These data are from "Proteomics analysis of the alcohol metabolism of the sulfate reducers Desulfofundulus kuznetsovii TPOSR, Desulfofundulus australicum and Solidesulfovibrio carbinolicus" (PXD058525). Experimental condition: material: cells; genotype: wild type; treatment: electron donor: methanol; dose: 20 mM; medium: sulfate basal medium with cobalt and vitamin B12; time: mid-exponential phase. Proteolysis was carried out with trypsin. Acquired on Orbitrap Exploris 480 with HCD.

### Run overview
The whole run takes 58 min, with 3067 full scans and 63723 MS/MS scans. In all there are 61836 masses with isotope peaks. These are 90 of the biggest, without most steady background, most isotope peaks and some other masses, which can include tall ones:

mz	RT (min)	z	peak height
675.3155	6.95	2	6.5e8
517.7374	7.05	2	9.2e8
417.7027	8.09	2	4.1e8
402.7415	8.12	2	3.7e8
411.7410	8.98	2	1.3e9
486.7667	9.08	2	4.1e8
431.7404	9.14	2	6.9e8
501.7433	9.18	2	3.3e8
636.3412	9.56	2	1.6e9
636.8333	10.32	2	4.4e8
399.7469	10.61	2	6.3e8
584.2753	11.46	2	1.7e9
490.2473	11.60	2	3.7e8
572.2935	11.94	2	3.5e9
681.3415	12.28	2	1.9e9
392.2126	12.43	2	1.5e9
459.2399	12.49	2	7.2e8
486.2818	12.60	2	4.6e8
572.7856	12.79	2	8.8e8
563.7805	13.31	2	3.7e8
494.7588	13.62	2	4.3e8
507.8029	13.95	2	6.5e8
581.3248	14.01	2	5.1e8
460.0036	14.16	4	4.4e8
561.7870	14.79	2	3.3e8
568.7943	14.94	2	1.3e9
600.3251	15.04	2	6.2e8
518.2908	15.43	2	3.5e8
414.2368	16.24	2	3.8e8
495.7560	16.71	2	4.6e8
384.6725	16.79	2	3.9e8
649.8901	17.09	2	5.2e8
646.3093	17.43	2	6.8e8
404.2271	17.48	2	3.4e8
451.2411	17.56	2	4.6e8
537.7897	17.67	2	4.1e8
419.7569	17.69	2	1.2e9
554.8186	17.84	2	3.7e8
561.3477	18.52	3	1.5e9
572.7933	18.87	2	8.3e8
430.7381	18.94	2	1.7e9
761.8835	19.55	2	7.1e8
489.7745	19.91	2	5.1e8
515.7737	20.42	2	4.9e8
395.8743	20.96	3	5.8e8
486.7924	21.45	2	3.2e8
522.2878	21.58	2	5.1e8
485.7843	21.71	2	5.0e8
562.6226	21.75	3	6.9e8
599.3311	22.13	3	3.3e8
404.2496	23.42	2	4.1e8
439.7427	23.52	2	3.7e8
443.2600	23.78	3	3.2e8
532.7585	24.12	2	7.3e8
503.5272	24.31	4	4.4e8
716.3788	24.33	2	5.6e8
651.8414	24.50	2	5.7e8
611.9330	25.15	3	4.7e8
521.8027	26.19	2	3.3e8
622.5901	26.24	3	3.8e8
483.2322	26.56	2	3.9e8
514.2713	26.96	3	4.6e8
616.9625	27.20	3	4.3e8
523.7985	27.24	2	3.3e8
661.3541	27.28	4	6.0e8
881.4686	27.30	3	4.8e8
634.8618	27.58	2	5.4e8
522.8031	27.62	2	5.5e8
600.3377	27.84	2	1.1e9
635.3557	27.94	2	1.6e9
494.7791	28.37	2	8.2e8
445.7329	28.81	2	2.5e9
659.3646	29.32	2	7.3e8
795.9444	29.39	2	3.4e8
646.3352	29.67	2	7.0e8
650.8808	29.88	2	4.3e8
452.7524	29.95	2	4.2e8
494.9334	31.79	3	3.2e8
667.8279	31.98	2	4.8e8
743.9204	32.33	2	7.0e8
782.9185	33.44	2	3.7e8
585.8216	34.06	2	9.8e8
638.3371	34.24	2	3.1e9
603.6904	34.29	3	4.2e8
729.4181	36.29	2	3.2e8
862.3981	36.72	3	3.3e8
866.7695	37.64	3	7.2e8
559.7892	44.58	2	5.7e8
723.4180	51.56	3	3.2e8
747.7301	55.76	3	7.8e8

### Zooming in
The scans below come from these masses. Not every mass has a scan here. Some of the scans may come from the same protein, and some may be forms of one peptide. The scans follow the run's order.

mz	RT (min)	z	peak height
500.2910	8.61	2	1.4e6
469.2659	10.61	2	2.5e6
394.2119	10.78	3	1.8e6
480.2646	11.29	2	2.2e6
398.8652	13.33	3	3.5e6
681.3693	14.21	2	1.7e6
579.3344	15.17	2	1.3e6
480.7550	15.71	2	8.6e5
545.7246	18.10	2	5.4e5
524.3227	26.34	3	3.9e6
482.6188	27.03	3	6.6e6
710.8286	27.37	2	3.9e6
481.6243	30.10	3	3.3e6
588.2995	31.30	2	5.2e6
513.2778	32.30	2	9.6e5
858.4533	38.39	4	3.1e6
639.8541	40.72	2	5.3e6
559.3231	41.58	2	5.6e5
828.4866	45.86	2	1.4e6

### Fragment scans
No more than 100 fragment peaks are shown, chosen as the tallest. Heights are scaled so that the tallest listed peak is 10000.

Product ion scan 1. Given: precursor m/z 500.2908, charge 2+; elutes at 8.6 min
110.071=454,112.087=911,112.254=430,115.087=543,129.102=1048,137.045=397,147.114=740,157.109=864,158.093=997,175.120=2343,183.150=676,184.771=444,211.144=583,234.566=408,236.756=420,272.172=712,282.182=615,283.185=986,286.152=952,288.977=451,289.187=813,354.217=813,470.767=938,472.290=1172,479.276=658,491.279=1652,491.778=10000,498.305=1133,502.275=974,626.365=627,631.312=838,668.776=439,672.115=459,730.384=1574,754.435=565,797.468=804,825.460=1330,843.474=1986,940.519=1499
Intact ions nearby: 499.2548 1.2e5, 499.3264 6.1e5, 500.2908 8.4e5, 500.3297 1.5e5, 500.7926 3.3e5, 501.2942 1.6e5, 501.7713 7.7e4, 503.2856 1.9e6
Annotation: 112.09 imm. R-NH3; 157.11 y1-H2O; 158.09 y1-NH3; 175.12 y1; 286.15 y3-NH3; 491.28 precursor-H2O^2; 491.78 precursor-NH3^2; 498.31 b4; 502.28 y5; 626.37 b5; 631.31 y6; 730.38 y7; 754.44 b7; 797.47 a8; 825.46 b8; 843.47 y8
Assignment: RLVEQAGAR
Est. probability: 0.99
Protein: Formate--tetrahydrofolate ligase (fhs, A0A1M6DXT7, Desulfofundulus thermosubterraneus)

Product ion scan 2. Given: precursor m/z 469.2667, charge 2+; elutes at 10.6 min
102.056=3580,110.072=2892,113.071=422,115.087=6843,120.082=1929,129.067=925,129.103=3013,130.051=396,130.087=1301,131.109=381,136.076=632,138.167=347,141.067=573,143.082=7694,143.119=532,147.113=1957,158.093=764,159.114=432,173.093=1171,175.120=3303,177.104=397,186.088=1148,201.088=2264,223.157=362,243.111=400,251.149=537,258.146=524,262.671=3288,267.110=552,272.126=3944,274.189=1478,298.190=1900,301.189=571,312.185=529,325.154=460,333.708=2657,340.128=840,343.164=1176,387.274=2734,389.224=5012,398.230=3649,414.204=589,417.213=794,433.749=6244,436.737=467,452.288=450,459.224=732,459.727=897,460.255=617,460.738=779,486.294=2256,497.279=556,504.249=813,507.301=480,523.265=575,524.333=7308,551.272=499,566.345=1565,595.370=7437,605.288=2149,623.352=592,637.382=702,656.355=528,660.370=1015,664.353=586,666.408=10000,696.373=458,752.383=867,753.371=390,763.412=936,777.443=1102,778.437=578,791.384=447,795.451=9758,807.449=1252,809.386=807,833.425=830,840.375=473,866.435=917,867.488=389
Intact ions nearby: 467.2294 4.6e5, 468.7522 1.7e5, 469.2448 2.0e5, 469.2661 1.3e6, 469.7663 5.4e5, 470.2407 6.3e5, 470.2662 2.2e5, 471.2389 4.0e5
Annotation: 102.06 imm. E; 110.07 imm. H; 115.09 a2; 143.08 b2; 158.09 y1-NH3; 173.09 int(AE-CO); 175.12 y1; 201.09 int(AE); 262.67 y4^2; 272.13 b3; 274.19 y2; 298.19 y5^2; 325.15 b4-H2O; 333.71 y6^2; 343.16 b4; 387.27 y3; 389.22 y7-H2O^2; 398.23 y7^2; 414.20 b5; 433.75 y8^2; 524.33 y4; 595.37 y5; 666.41 y6; 763.41 b8; 777.44 y7-H2O; 795.45 y7
Assignment: AAEAAHLVR
Est. probability: 0.99
Protein: ABC transporter ATP-binding protein (C3Y92_13440, A0A4P6HLX9, Solidesulfovibrio carbinolicus)

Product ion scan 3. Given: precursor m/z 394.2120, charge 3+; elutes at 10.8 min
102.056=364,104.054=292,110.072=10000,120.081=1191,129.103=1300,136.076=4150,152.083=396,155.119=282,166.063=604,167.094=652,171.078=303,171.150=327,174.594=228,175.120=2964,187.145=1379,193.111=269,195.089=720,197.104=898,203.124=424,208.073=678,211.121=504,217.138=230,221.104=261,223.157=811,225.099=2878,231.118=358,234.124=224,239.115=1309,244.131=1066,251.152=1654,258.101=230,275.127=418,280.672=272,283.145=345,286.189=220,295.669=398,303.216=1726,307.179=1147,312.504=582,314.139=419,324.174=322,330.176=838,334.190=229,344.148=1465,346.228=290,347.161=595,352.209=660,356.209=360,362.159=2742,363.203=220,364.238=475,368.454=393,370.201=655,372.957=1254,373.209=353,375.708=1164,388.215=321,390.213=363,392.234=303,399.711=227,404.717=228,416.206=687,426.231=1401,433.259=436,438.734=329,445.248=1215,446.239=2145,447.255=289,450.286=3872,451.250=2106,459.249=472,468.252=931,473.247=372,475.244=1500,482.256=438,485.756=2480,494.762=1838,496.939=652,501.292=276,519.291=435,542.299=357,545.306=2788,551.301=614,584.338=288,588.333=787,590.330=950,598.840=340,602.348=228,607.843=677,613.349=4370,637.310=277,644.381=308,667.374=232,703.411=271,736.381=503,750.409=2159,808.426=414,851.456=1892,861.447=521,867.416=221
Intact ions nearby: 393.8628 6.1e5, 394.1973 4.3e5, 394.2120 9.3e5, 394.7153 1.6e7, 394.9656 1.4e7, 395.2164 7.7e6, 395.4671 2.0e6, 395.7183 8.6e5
Annotation: 104.05 imm. M; 110.07 imm. H; 129.10 y1-H2O; 187.15 a2; 445.25 b4; 637.31 y5; 736.38 y6; 867.42 y7
Assignment: TIVMVTHDHK
Est. probability: 0.40
Protein: ABC transporter ATP-binding protein (C3Y92_13440, A0A4P6HLX9, Solidesulfovibrio carbinolicus), if the peptide is right
Likely also present: SHHLLHTHYFKR (4+), giving 175.12 y1; 225.10 b2; 303.22 y2; 362.16 b3; 450.29 y3; 475.24 b4; 613.35 y4; 750.41 y5; 851.46 y6

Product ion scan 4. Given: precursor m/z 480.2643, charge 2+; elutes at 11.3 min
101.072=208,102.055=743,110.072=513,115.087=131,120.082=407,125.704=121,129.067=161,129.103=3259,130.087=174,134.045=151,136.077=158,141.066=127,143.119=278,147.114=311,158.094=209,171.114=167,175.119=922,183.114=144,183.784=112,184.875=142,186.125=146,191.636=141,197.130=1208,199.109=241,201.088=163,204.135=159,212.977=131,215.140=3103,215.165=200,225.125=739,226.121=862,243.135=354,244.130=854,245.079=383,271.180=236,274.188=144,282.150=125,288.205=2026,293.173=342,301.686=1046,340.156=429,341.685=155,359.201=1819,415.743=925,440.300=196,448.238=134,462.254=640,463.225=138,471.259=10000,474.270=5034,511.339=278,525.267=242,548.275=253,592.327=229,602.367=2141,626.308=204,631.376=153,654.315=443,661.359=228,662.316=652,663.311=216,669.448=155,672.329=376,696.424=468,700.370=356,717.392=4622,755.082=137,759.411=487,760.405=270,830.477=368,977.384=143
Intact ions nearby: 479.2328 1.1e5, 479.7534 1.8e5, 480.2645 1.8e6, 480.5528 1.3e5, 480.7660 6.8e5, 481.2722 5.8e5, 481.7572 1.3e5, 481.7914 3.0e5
Annotation: 102.06 a1; 158.09 y1-NH3; 175.12 y1; 186.13 int(KG); 215.14 a2; 225.13 b2-H2O; 243.14 b2; 244.13 int(DK); 271.18 y2-NH3; 288.21 y2; 293.17 y5-NH3^2; 301.69 y5^2; 340.16 b3-H2O; 359.20 y6^2; 415.74 y7^2; 471.26 precursor-H2O^2; 474.27 y4; 525.27 b5-H2O; 602.37 y5; 654.32 b6-H2O; 672.33 b6; 700.37 y6-NH3; 717.39 y6; 830.48 y7
Assignment: ELDKGELR
Est. probability: 0.99
Protein: ABC transporter ATP-binding protein (C3Y92_13440, A0A4P6HLX9, Solidesulfovibrio carbinolicus)

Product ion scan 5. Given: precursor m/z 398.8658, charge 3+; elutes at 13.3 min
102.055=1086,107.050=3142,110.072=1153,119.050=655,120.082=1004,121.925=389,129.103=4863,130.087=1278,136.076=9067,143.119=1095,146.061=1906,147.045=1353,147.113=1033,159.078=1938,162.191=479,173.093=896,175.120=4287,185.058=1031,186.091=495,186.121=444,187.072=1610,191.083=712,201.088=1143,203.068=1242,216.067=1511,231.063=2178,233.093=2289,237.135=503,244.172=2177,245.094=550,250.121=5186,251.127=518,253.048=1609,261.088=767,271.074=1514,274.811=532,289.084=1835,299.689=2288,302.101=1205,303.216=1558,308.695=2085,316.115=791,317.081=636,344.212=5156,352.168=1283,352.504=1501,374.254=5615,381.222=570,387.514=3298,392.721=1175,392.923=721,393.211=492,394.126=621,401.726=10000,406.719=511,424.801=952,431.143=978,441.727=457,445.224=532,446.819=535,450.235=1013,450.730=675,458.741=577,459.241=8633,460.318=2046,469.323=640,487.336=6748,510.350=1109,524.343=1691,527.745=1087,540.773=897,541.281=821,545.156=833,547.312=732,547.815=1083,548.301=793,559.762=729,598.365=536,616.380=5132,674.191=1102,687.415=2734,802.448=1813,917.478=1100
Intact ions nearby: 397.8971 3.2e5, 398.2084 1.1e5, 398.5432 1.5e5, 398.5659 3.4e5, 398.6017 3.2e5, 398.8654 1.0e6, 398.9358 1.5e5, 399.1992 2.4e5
Annotation: 102.06 imm. E; 136.08 imm. Y; 159.08 int(DA-CO); 173.09 int(AE-CO); 175.12 y1; 187.07 int(DA); 201.09 int(AE); 203.07 int(DD-CO); 231.06 int(DD); 244.17 y4^2; 250.12 a2; 261.09 b2-NH3; 299.69 y5-H2O^2; 302.10 int(DDA); 303.22 y2; 308.70 y5^2; 316.12 int(DAE); 344.21 y6^2; 374.25 y3; 392.72 y7-H2O^2; 393.21 y7-NH3^2; 394.13 int(YDD); 401.73 y7^2; 431.14 int(DDAE); 450.24 y8-H2O^2; 450.73 y8-NH3^2; 459.24 y8^2; 487.34 y4; 540.77 y9^2; 598.37 y5-H2O; 616.38 y5; 687.42 y6; 802.45 y7; 917.48 y8
Assignment: NYDDAELAKR
Est. probability: 0.99
Protein: Formate--tetrahydrofolate ligase (fhs, A0A1M6DXT7, Desulfofundulus thermosubterraneus)

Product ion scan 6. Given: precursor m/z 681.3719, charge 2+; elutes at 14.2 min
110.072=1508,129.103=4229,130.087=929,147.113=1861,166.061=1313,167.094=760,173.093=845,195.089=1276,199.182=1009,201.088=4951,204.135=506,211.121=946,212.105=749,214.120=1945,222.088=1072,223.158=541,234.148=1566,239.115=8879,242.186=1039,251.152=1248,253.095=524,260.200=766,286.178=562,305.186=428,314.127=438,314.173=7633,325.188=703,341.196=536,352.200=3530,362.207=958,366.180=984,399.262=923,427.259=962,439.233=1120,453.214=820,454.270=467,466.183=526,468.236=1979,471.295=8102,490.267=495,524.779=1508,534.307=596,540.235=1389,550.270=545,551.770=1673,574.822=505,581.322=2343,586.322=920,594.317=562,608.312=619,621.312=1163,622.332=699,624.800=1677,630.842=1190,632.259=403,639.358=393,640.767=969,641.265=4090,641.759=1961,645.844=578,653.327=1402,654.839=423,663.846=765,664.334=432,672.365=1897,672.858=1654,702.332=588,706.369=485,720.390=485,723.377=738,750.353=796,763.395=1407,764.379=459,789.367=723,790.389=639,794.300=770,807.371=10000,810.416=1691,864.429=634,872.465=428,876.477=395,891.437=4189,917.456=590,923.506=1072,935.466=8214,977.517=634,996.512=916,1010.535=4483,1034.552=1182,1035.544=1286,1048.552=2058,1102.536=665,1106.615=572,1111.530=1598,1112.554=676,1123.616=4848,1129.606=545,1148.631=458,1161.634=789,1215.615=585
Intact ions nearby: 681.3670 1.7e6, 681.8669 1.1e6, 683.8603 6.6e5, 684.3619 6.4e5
Annotation: 110.07 imm. H; 129.10 y1-H2O; 130.09 y1-NH3; 147.11 y1; 211.12 a2; 239.12 b2; 242.19 y2-H2O; 260.20 y2; 325.19 int(PNL); 352.20 b3; 439.23 b4; 453.21 int(LSHD); 454.27 y4-NH3; 471.30 y4; 534.31 b5-H2O; 551.77 b10^2; 586.32 y5; 608.31 b11^2; 622.33 y11-NH3^2; 630.84 y11^2; 672.37 precursor-H2O^2; 672.86 precursor-NH3^2; 723.38 y6; 810.42 y7; 891.44 b8; 923.51 y8; 1010.54 y9; 1102.54 b10; 1123.62 y10; 1215.62 b11
Assignment: THLSLSHDPNLK
Est. probability: 0.90
Protein: a variant or close relative of Formate--tetrahydrofolate ligase (fhs, A0A1M6DXT7, Desulfofundulus thermosubterraneus)

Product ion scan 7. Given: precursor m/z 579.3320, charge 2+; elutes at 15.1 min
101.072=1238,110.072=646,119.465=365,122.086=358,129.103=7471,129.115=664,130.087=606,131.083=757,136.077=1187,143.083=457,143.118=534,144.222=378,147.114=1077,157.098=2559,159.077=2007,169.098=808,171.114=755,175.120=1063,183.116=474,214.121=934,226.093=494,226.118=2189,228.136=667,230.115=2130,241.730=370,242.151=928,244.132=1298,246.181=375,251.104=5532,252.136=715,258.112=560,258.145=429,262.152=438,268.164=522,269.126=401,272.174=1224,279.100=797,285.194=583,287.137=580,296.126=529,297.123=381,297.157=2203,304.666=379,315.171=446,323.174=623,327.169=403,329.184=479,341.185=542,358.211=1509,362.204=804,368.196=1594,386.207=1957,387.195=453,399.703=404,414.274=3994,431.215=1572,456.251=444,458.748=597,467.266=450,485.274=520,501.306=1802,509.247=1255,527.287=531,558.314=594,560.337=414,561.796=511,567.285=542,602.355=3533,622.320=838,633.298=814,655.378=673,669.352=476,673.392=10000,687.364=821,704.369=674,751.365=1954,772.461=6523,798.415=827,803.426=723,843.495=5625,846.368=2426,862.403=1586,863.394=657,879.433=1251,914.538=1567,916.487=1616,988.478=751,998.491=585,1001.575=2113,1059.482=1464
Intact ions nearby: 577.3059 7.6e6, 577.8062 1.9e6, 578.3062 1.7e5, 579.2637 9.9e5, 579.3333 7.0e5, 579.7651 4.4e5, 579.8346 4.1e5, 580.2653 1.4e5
Annotation: 129.10 a2; 130.09 y1-NH3; 131.08 int(SA-CO); 143.08 int(AA); 143.12 int(AV-CO); 147.11 y1; 157.10 b2; 159.08 int(SA); 169.10 int(PA); 171.11 int(AV); 226.12 b3-H2O; 230.12 int(SAA); 242.15 int(AAV); 244.13 b3; 246.18 y2; 258.15 int(VSA); 297.16 b4-H2O; 315.17 b4; 329.18 int(VSAA); 358.21 a5; 368.20 b5-H2O; 386.21 b5; 414.27 y4; 467.27 b6-H2O; 485.27 b6; 501.31 y5; 602.36 y6; 655.38 y7-H2O; 673.39 y7; 772.46 y8; 843.50 y9; 914.54 y10; 1001.58 y11
Assignment: GVSAAVATSPAVK
Est. probability: 0.99
Protein: Putative sulfate exporter family transporter (C3Y92_05340, A0A4P6HJC9, Solidesulfovibrio carbinolicus)

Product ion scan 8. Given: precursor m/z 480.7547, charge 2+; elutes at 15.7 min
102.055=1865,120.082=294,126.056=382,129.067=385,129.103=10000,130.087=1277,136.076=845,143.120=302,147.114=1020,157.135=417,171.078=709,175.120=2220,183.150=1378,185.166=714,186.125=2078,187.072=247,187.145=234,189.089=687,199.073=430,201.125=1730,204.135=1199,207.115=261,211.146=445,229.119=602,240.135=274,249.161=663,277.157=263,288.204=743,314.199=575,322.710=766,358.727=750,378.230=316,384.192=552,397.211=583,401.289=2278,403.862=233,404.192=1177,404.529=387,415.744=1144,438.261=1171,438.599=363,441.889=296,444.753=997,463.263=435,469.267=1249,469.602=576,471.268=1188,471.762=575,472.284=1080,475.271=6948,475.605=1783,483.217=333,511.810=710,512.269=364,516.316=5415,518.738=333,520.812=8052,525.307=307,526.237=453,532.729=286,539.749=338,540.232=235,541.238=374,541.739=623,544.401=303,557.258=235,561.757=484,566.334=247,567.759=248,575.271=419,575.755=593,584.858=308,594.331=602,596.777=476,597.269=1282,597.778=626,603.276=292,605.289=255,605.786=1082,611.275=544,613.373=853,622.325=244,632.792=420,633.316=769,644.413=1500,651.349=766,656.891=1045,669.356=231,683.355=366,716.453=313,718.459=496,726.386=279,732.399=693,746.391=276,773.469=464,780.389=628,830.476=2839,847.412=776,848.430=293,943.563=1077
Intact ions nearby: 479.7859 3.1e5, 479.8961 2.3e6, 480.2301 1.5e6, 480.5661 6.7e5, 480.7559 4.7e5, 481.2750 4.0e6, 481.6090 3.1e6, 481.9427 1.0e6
Annotation: 129.10 y1-H2O; 130.09 y1-NH3; 147.11 y1; 186.13 y2-H2O; 201.13 a2; 204.14 y2; 229.12 b2; 633.32 y6; 732.40 y7; 847.41 y8
Assignment: IDVDVNTGK
Est. probability: 0.70
Protein: Formate--tetrahydrofolate ligase (fhs, A0A1M6DXT7, Desulfofundulus thermosubterraneus), if the peptide is right
Likely also present: ESGKPLGEKDLLR (3+), giving 175.12 y1; 288.20 y2; 401.29 y3; 516.32 y4; 644.41 y5; 669.36 b7; 830.48 y7; 943.56 y8

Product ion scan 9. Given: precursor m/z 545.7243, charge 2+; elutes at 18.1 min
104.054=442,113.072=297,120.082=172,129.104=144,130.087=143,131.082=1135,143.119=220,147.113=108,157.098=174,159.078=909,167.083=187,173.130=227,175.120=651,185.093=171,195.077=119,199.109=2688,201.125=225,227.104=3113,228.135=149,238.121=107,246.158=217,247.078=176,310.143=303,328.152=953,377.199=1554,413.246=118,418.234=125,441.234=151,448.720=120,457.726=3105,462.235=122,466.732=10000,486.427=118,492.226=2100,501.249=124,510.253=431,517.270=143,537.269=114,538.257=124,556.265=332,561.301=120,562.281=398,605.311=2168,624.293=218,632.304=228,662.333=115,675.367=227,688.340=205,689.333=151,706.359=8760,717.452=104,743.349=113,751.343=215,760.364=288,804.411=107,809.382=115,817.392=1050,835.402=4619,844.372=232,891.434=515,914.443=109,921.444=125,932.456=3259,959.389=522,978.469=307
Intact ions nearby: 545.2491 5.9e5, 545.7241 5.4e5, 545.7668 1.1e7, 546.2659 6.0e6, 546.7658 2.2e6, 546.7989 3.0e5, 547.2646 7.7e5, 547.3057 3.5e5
Annotation: 104.05 imm. M; 129.10 y1-H2O; 130.09 y1-NH3; 147.11 y1; 238.12 y4-H2O^2; 247.08 b2; 624.29 y5; 844.37 y7; 959.39 y8
Assignment: MDGYMMQSK
Est. probability: 0.90
Protein: Formate--tetrahydrofolate ligase (fhs, A0A1M6DXT7, Desulfofundulus thermosubterraneus)

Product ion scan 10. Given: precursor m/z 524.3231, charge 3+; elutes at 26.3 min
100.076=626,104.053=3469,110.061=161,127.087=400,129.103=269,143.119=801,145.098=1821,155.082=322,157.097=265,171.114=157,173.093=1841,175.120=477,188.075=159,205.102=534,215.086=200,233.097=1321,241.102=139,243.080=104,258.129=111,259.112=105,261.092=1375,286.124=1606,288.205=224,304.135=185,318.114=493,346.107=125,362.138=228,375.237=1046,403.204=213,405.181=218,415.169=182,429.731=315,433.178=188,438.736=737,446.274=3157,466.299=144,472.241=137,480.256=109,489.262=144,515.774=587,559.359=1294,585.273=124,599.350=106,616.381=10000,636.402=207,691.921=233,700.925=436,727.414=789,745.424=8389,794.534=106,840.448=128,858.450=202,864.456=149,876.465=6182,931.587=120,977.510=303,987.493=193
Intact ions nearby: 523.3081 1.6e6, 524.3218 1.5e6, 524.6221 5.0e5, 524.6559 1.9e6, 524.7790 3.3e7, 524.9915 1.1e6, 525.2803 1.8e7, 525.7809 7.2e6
Annotation: 129.10 y1-H2O; 143.12 a2; 171.11 b2; 466.30 y8^2; 599.35 b11^2; 636.40 y11^2; 691.92 y12-H2O^2; 700.93 y12^2; 794.53 y7; 931.59 y8
Assignment: GIENLIHHIGIVKK
Est. probability: 0.90
Protein: Formate--tetrahydrofolate ligase (fhs, A0A1M6DXT7, Desulfofundulus thermosubterraneus)
Likely also present: ATMEGLASLR (2+), giving 173.09 b2; 175.12 y1; 288.21 y2; 304.14 b3; 375.24 y3; 433.18 b4; 446.27 y4; 559.36 y5; 616.38 y6; 745.42 y7; 876.47 y8; 977.51 y9

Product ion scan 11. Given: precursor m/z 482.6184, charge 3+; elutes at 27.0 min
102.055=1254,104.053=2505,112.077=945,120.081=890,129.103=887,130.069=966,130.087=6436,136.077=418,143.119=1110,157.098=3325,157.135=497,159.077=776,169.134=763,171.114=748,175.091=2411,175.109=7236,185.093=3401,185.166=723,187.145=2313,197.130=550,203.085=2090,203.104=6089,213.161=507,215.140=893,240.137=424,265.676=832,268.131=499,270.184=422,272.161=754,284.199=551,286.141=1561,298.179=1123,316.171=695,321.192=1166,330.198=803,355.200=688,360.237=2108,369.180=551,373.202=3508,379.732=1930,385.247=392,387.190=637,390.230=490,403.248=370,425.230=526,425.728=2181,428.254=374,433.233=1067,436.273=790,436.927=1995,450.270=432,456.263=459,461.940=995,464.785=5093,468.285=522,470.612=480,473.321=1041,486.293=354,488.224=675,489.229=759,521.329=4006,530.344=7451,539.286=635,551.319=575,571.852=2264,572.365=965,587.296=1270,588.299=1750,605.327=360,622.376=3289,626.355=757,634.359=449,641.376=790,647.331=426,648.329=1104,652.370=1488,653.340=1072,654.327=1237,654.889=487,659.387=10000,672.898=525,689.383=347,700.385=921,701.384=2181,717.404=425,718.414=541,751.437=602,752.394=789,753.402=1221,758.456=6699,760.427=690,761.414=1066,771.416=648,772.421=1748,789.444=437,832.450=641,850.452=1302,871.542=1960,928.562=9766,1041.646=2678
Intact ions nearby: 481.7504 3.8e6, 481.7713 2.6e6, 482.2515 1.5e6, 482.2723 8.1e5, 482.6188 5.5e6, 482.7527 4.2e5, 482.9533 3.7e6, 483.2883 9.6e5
Annotation: 102.06 imm. E; 143.12 int(IG-CO); 171.11 int(IG); 175.11 a2; 185.09 b2-H2O; 185.17 int(LV-CO); 187.15 int(TI-CO); 197.13 int(TI-H2O); 203.10 b2; 213.16 int(LV); 215.14 int(TI); 265.68 y5^2; 270.18 int(GLV); 272.16 int(TIG); 284.20 int(IGL); 286.14 b3-H2O; 321.19 y6-H2O^2; 330.20 y6^2; 360.24 y3; 379.73 y7^2; 385.25 int(TIGL); 387.19 b4-H2O; 436.27 y8^2; 464.79 y9^2; 473.32 y4; 521.33 y10^2; 530.34 y5; 571.85 y11^2; 622.38 y12^2; 641.38 y6-H2O; 659.39 y6; 672.90 y13^2; 758.46 y7; 871.54 y8; 928.56 y9; 1041.65 y10
Assignment: TTTTIGLVEGLGKR
Est. probability: 0.99
Protein: Formate--tetrahydrofolate ligase (fhs, A0A1M6DXT7, Desulfofundulus thermosubterraneus)

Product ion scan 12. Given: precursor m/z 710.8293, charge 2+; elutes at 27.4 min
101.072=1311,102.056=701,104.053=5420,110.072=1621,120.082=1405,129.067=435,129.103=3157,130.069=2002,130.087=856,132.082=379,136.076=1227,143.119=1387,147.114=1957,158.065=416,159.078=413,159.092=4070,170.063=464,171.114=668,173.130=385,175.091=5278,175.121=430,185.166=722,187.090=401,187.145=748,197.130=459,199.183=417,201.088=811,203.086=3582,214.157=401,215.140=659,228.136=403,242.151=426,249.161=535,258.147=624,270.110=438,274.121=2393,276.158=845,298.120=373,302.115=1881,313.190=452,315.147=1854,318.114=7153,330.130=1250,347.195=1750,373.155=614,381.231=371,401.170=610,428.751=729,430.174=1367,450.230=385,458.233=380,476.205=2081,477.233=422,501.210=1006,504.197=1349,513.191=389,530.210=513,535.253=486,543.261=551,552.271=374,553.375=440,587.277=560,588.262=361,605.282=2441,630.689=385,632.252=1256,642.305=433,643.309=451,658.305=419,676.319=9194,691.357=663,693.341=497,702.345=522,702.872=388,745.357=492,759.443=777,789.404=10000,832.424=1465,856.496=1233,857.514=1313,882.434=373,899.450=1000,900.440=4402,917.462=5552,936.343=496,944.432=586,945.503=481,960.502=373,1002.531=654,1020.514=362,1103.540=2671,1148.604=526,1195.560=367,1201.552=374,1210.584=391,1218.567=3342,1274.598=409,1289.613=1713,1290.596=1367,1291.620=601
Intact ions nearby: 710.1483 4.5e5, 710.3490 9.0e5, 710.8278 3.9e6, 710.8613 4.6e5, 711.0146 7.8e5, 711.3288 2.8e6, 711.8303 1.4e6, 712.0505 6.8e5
Annotation: 101.07 imm. Q; 102.06 imm. E; 104.05 imm. M; 129.10 y1-H2O; 130.09 y1-NH3; 147.11 y1; 159.09 imm. W; 175.09 a2; 201.09 int(AE); 203.09 b2; 214.16 int(QI-CO); 242.15 int(QI); 258.15 y2-H2O; 274.12 int(DW-CO); 276.16 y2; 302.12 int(DW); 313.19 int(QIA); 315.15 int(WQ); 318.11 b3; 330.13 int(AEE); 347.20 y3; 373.16 int(ADW); 401.17 int(AEEA); 430.17 int(DWQ); 450.23 y8-H2O^2; 501.21 int(ADWQ); 504.20 b4; 543.26 int(DWQI); 552.27 y9^2; 605.28 y5; 632.25 b5; 658.31 y6-H2O; 676.32 y6; 789.40 y7; 899.45 y8-H2O; 900.44 y8-NH3; 917.46 y8; 1103.54 y9; 1201.55 y10-NH3; 1218.57 y10; 1289.61 y11
Assignment: MADWQIAEEAEK
Est. probability: 0.99
Protein: Formate--tetrahydrofolate ligase (fhs, A0A1M6DXT7, Desulfofundulus thermosubterraneus)

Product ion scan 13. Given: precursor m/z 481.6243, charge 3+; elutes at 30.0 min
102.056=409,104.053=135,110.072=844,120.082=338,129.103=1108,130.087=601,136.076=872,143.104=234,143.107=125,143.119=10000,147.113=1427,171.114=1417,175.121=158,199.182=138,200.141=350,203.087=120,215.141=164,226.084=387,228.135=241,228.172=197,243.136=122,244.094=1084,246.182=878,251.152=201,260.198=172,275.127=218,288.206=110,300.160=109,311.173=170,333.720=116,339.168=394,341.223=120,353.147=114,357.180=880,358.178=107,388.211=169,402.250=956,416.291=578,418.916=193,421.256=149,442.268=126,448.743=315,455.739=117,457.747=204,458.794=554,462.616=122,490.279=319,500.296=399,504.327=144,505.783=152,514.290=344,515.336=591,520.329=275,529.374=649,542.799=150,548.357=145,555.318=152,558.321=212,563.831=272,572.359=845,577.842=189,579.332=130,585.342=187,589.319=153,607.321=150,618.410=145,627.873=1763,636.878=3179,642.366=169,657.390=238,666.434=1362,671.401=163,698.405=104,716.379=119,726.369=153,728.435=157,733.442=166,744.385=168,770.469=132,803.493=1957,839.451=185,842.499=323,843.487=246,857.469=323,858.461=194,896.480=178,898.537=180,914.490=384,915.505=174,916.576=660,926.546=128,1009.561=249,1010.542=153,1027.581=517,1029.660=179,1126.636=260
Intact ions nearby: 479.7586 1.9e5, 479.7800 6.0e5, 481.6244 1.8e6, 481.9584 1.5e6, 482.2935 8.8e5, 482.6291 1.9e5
Compared with scan 10, this peptide measures about 128.10 Da lighter. Recurring here: scan 10's b2. Shifted by that mass, divided by the ion's charge: scan 10's y7 to 666.43 (y6 here), y8 to 803.49 (y7 here), y8^2 to 402.25 (y7^2 here), y11^2 to 572.36 (y10^2 here), y12^2 to 636.88 (y11^2 here).
Annotation: 102.06 imm. E; 110.07 imm. H; 129.10 y1-H2O; 130.09 y1-NH3; 143.12 a2; 147.11 y1; 171.11 b2; 200.14 int(NL-CO); 215.14 int(IE-CO); 226.08 int(EN-H2O); 228.14 int(NL); 228.17 y2-H2O; 243.14 int(IE); 244.09 int(EN); 246.18 y2; 251.15 int(IH); 275.13 int(HH); 300.16 b3; 333.72 y6^2; 339.17 int(IEN-H2O); 341.22 int(NLI); 357.18 int(IEN); 388.21 int(IHH); 402.25 y7^2; 416.29 y4; 421.26 int(HIGI); 448.74 b8-H2O^2; 457.75 b8^2; 458.79 y8^2; 462.62 y12^3; 505.78 b9-NH3^2; 514.29 b9^2; 515.34 y9^2; 529.37 y5; 542.80 b10^2; 572.36 y10^2; 627.87 y11-H2O^2; 636.88 y11^2; 666.43 y6; 803.49 y7; 896.48 b8-H2O; 914.49 b8; 916.58 y8; 1009.56 b9-H2O; 1010.54 b9-NH3; 1027.58 b9; 1029.66 y9
Assignment: GIENLIHHIGIVK
Est. probability: 0.99
Protein: Formate--tetrahydrofolate ligase (fhs, A0A1M6DXT7, Desulfofundulus thermosubterraneus)

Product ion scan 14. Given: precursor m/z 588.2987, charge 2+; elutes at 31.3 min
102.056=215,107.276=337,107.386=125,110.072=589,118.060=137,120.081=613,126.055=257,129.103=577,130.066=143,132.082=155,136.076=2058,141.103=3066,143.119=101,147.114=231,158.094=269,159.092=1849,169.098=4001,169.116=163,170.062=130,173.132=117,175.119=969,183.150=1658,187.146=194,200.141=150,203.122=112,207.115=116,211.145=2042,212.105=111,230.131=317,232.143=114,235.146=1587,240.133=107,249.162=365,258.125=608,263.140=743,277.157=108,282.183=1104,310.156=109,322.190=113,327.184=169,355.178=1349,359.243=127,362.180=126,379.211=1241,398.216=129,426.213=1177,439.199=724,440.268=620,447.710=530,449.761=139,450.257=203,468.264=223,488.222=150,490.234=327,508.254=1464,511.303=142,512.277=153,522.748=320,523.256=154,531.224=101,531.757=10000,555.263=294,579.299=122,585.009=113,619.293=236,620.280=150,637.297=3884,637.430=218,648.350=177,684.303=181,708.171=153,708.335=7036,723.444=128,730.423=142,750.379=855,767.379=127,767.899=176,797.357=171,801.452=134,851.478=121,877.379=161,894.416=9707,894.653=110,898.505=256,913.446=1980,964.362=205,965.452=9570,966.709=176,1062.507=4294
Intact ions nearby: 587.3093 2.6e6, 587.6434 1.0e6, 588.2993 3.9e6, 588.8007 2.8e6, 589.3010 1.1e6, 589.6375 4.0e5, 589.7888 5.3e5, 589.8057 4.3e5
Annotation: 102.06 imm. E; 120.08 imm. F; 141.10 int(PA-CO); 158.09 y1-NH3; 159.09 imm. W; 169.10 int(PA); 175.12 y1; 183.15 a2; 211.15 b2; 230.13 int(AW-CO); 258.13 int(AW); 282.18 b3; 322.19 y2; 355.18 int(PAW); 362.18 y3-NH3; 379.21 y3; 426.21 int(PAWA); 439.20 y7-NH3^2; 440.27 a4; 447.71 y7^2; 450.26 b4-H2O; 468.26 b4; 508.25 y4; 522.75 y9-H2O^2; 531.76 y9^2; 555.26 int(PAWAE); 579.30 precursor-H2O^2; 619.29 y5-H2O; 637.30 y5; 684.30 int(PAWAEE); 708.34 y6; 894.42 y7; 965.45 y8; 1062.51 y9
Assignment: IPAWAEEGFR
Est. probability: 0.99
Protein: Putative sulfate exporter family transporter (C3Y92_05340, A0A4P6HJC9, Solidesulfovibrio carbinolicus)

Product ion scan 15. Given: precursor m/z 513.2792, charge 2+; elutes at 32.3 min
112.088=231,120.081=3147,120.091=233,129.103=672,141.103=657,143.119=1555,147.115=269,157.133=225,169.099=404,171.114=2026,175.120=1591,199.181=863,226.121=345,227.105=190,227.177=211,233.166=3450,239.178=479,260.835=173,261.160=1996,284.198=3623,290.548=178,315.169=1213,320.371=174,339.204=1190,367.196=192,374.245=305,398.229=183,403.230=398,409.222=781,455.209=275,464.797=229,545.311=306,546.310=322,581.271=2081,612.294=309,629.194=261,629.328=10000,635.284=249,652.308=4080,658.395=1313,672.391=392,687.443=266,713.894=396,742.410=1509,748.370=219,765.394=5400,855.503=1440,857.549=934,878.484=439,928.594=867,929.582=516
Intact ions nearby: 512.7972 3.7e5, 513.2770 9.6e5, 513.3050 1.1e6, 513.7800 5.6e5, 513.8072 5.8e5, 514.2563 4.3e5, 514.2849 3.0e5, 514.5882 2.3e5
Annotation: 112.09 imm. R-NH3; 120.08 imm. F; 175.12 y1; 199.18 int(LL-CO); 227.18 int(LL); 233.17 a2; 261.16 b2; 374.25 b3; 409.22 y3; 581.27 y5; 635.28 y6-NH3; 652.31 y6; 748.37 y7-NH3; 765.39 y7; 878.48 y8
Assignment: FLLAGDFSR
Est. probability: 0.99
Protein: Chemotaxis protein CheW (C3Y92_02995, A0A4V0YQG9, Solidesulfovibrio carbinolicus)

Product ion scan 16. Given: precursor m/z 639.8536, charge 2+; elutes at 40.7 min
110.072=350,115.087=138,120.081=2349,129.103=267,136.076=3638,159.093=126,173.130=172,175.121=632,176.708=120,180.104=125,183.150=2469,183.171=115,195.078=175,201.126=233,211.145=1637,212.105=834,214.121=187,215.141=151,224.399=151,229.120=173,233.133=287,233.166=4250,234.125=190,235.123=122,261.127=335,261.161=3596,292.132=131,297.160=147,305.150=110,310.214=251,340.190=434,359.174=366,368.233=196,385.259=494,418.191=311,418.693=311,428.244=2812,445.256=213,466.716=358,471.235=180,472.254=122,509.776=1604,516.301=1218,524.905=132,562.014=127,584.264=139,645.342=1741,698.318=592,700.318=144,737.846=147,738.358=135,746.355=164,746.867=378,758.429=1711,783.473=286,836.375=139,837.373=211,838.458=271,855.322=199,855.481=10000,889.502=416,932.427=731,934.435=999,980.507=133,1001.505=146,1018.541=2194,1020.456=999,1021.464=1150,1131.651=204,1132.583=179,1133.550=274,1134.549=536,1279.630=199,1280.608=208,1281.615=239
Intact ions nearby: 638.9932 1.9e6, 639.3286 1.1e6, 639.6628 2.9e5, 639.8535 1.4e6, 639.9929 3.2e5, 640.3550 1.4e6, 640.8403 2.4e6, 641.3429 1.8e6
Annotation: 120.08 imm. F; 136.08 imm. Y; 175.12 y1; 183.15 int(PL-CO); 211.15 int(PL); 233.17 a2; 261.13 int(YP); 261.16 b2; 340.19 int(PLE); 368.23 y3-NH3; 385.26 y3; 428.24 y7^2; 509.78 y8^2; 516.30 y4; 645.34 y5; 758.43 y6; 838.46 y7-NH3; 855.48 y7; 1018.54 y8
Assignment: FLYPLEMPLR
Est. probability: 0.99
Protein: Formate--tetrahydrofolate ligase (fhs, A0A1M6DXT7, Desulfofundulus thermosubterraneus)

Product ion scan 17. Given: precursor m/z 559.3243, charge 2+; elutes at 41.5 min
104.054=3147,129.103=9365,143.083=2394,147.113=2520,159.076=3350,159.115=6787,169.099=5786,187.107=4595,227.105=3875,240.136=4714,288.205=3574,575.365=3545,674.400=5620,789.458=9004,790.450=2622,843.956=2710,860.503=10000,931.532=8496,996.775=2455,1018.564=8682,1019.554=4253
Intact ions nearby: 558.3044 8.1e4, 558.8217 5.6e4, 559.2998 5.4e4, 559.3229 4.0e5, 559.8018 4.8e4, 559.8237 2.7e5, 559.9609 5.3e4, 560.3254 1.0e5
Annotation: 104.05 imm. M; 129.10 y1-H2O; 143.08 int(AA); 147.11 y1; 159.08 int(SA); 159.12 a2; 169.10 b2-H2O; 187.11 b2; 240.14 b3-H2O; 575.37 y5; 789.46 y7; 860.50 y8; 931.53 y9; 1018.56 y10
Assignment: VSAADVMALLK
Est. probability: 0.99
Protein: ABC transporter ATP-binding protein (C3Y92_13440, A0A4P6HLX9, Solidesulfovibrio carbinolicus)

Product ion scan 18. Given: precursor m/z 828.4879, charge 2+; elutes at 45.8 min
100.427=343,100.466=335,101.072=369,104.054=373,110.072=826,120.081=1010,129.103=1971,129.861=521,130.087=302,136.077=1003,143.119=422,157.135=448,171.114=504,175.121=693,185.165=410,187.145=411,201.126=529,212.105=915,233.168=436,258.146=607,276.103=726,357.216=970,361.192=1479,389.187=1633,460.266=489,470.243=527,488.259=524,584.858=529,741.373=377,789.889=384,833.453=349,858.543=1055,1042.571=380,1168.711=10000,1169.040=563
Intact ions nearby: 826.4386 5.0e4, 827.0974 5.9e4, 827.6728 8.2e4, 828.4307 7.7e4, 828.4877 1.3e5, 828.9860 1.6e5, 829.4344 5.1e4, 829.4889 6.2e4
Annotation: 104.05 imm. M; 143.12 int(GL-CO); 171.11 int(GL); 175.12 y1; 212.11 int(PN); 258.15 int(SGL); 276.10 b3; 357.22 int(SGLV); 361.19 a4; 389.19 b4; 470.24 b5-H2O; 488.26 b5; 584.86 y11^2; 858.54 y8; 1168.71 y11
Assignment: MSGLVPNVSVIVATIR
Est. probability: 0.90
Protein: Formate--tetrahydrofolate ligase (fhs, A0A1M6DXT7, Desulfofundulus thermosubterraneus)

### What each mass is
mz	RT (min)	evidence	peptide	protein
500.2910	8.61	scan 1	RLVEQAGAR	fhs
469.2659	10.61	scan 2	AAEAAHLVR	ABC transporter ATP-binding protein (A0A4P6HLX9)
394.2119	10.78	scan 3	TIVMVTHDHK (only a guess)	ABC transporter ATP-binding protein (A0A4P6HLX9), if the peptide is right
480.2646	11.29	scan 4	ELDKGELR	ABC transporter ATP-binding protein (A0A4P6HLX9)
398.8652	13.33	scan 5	NYDDAELAKR	fhs
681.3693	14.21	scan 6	THLSLSHDPNLK	a variant or close relative of fhs
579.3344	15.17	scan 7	GVSAAVATSPAVK	Putative sulfate exporter family transporter (A0A4P6HJC9)
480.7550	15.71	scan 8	IDVDVNTGK (uncertain)	fhs, if the peptide is right
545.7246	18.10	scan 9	MDGYMMQSK	fhs
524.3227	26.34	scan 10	GIENLIHHIGIVKK	fhs
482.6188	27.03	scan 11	TTTTIGLVEGLGKR	fhs
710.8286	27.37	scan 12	MADWQIAEEAEK	fhs
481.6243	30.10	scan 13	GIENLIHHIGIVK	fhs
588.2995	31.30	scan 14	IPAWAEEGFR	Putative sulfate exporter family transporter (A0A4P6HJC9)
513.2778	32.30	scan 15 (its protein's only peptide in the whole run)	FLLAGDFSR	Chemotaxis protein CheW (A0A4V0YQG9) (rests on one peptide)
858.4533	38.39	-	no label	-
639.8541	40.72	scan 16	FLYPLEMPLR	fhs
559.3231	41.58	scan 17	VSAADVMALLK	ABC transporter ATP-binding protein (A0A4P6HLX9)
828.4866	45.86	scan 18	MSGLVPNVSVIVATIR	fhs

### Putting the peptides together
- Scans 1, 5, 6, 9, 10, 11, 12, 13, 16 and 18: 10 peptides of Formate--tetrahydrofolate ligase (fhs, A0A1M6DXT7, Desulfofundulus thermosubterraneus) or of its close relatives. Scan 8 may belong here too.
- Scans 2, 4 and 17: 3 peptides of ABC transporter ATP-binding protein (C3Y92_13440, A0A4P6HLX9, Solidesulfovibrio carbinolicus). These scans cover residues 179-189 and 208-224 of its 227 residues. Scan 3 may belong here too.
- Scans 7 and 14: 2 peptides of Putative sulfate exporter family transporter (C3Y92_05340, A0A4P6HJC9, Solidesulfovibrio carbinolicus). These scans cover residues 75-84 and 153-165 of its 369 residues.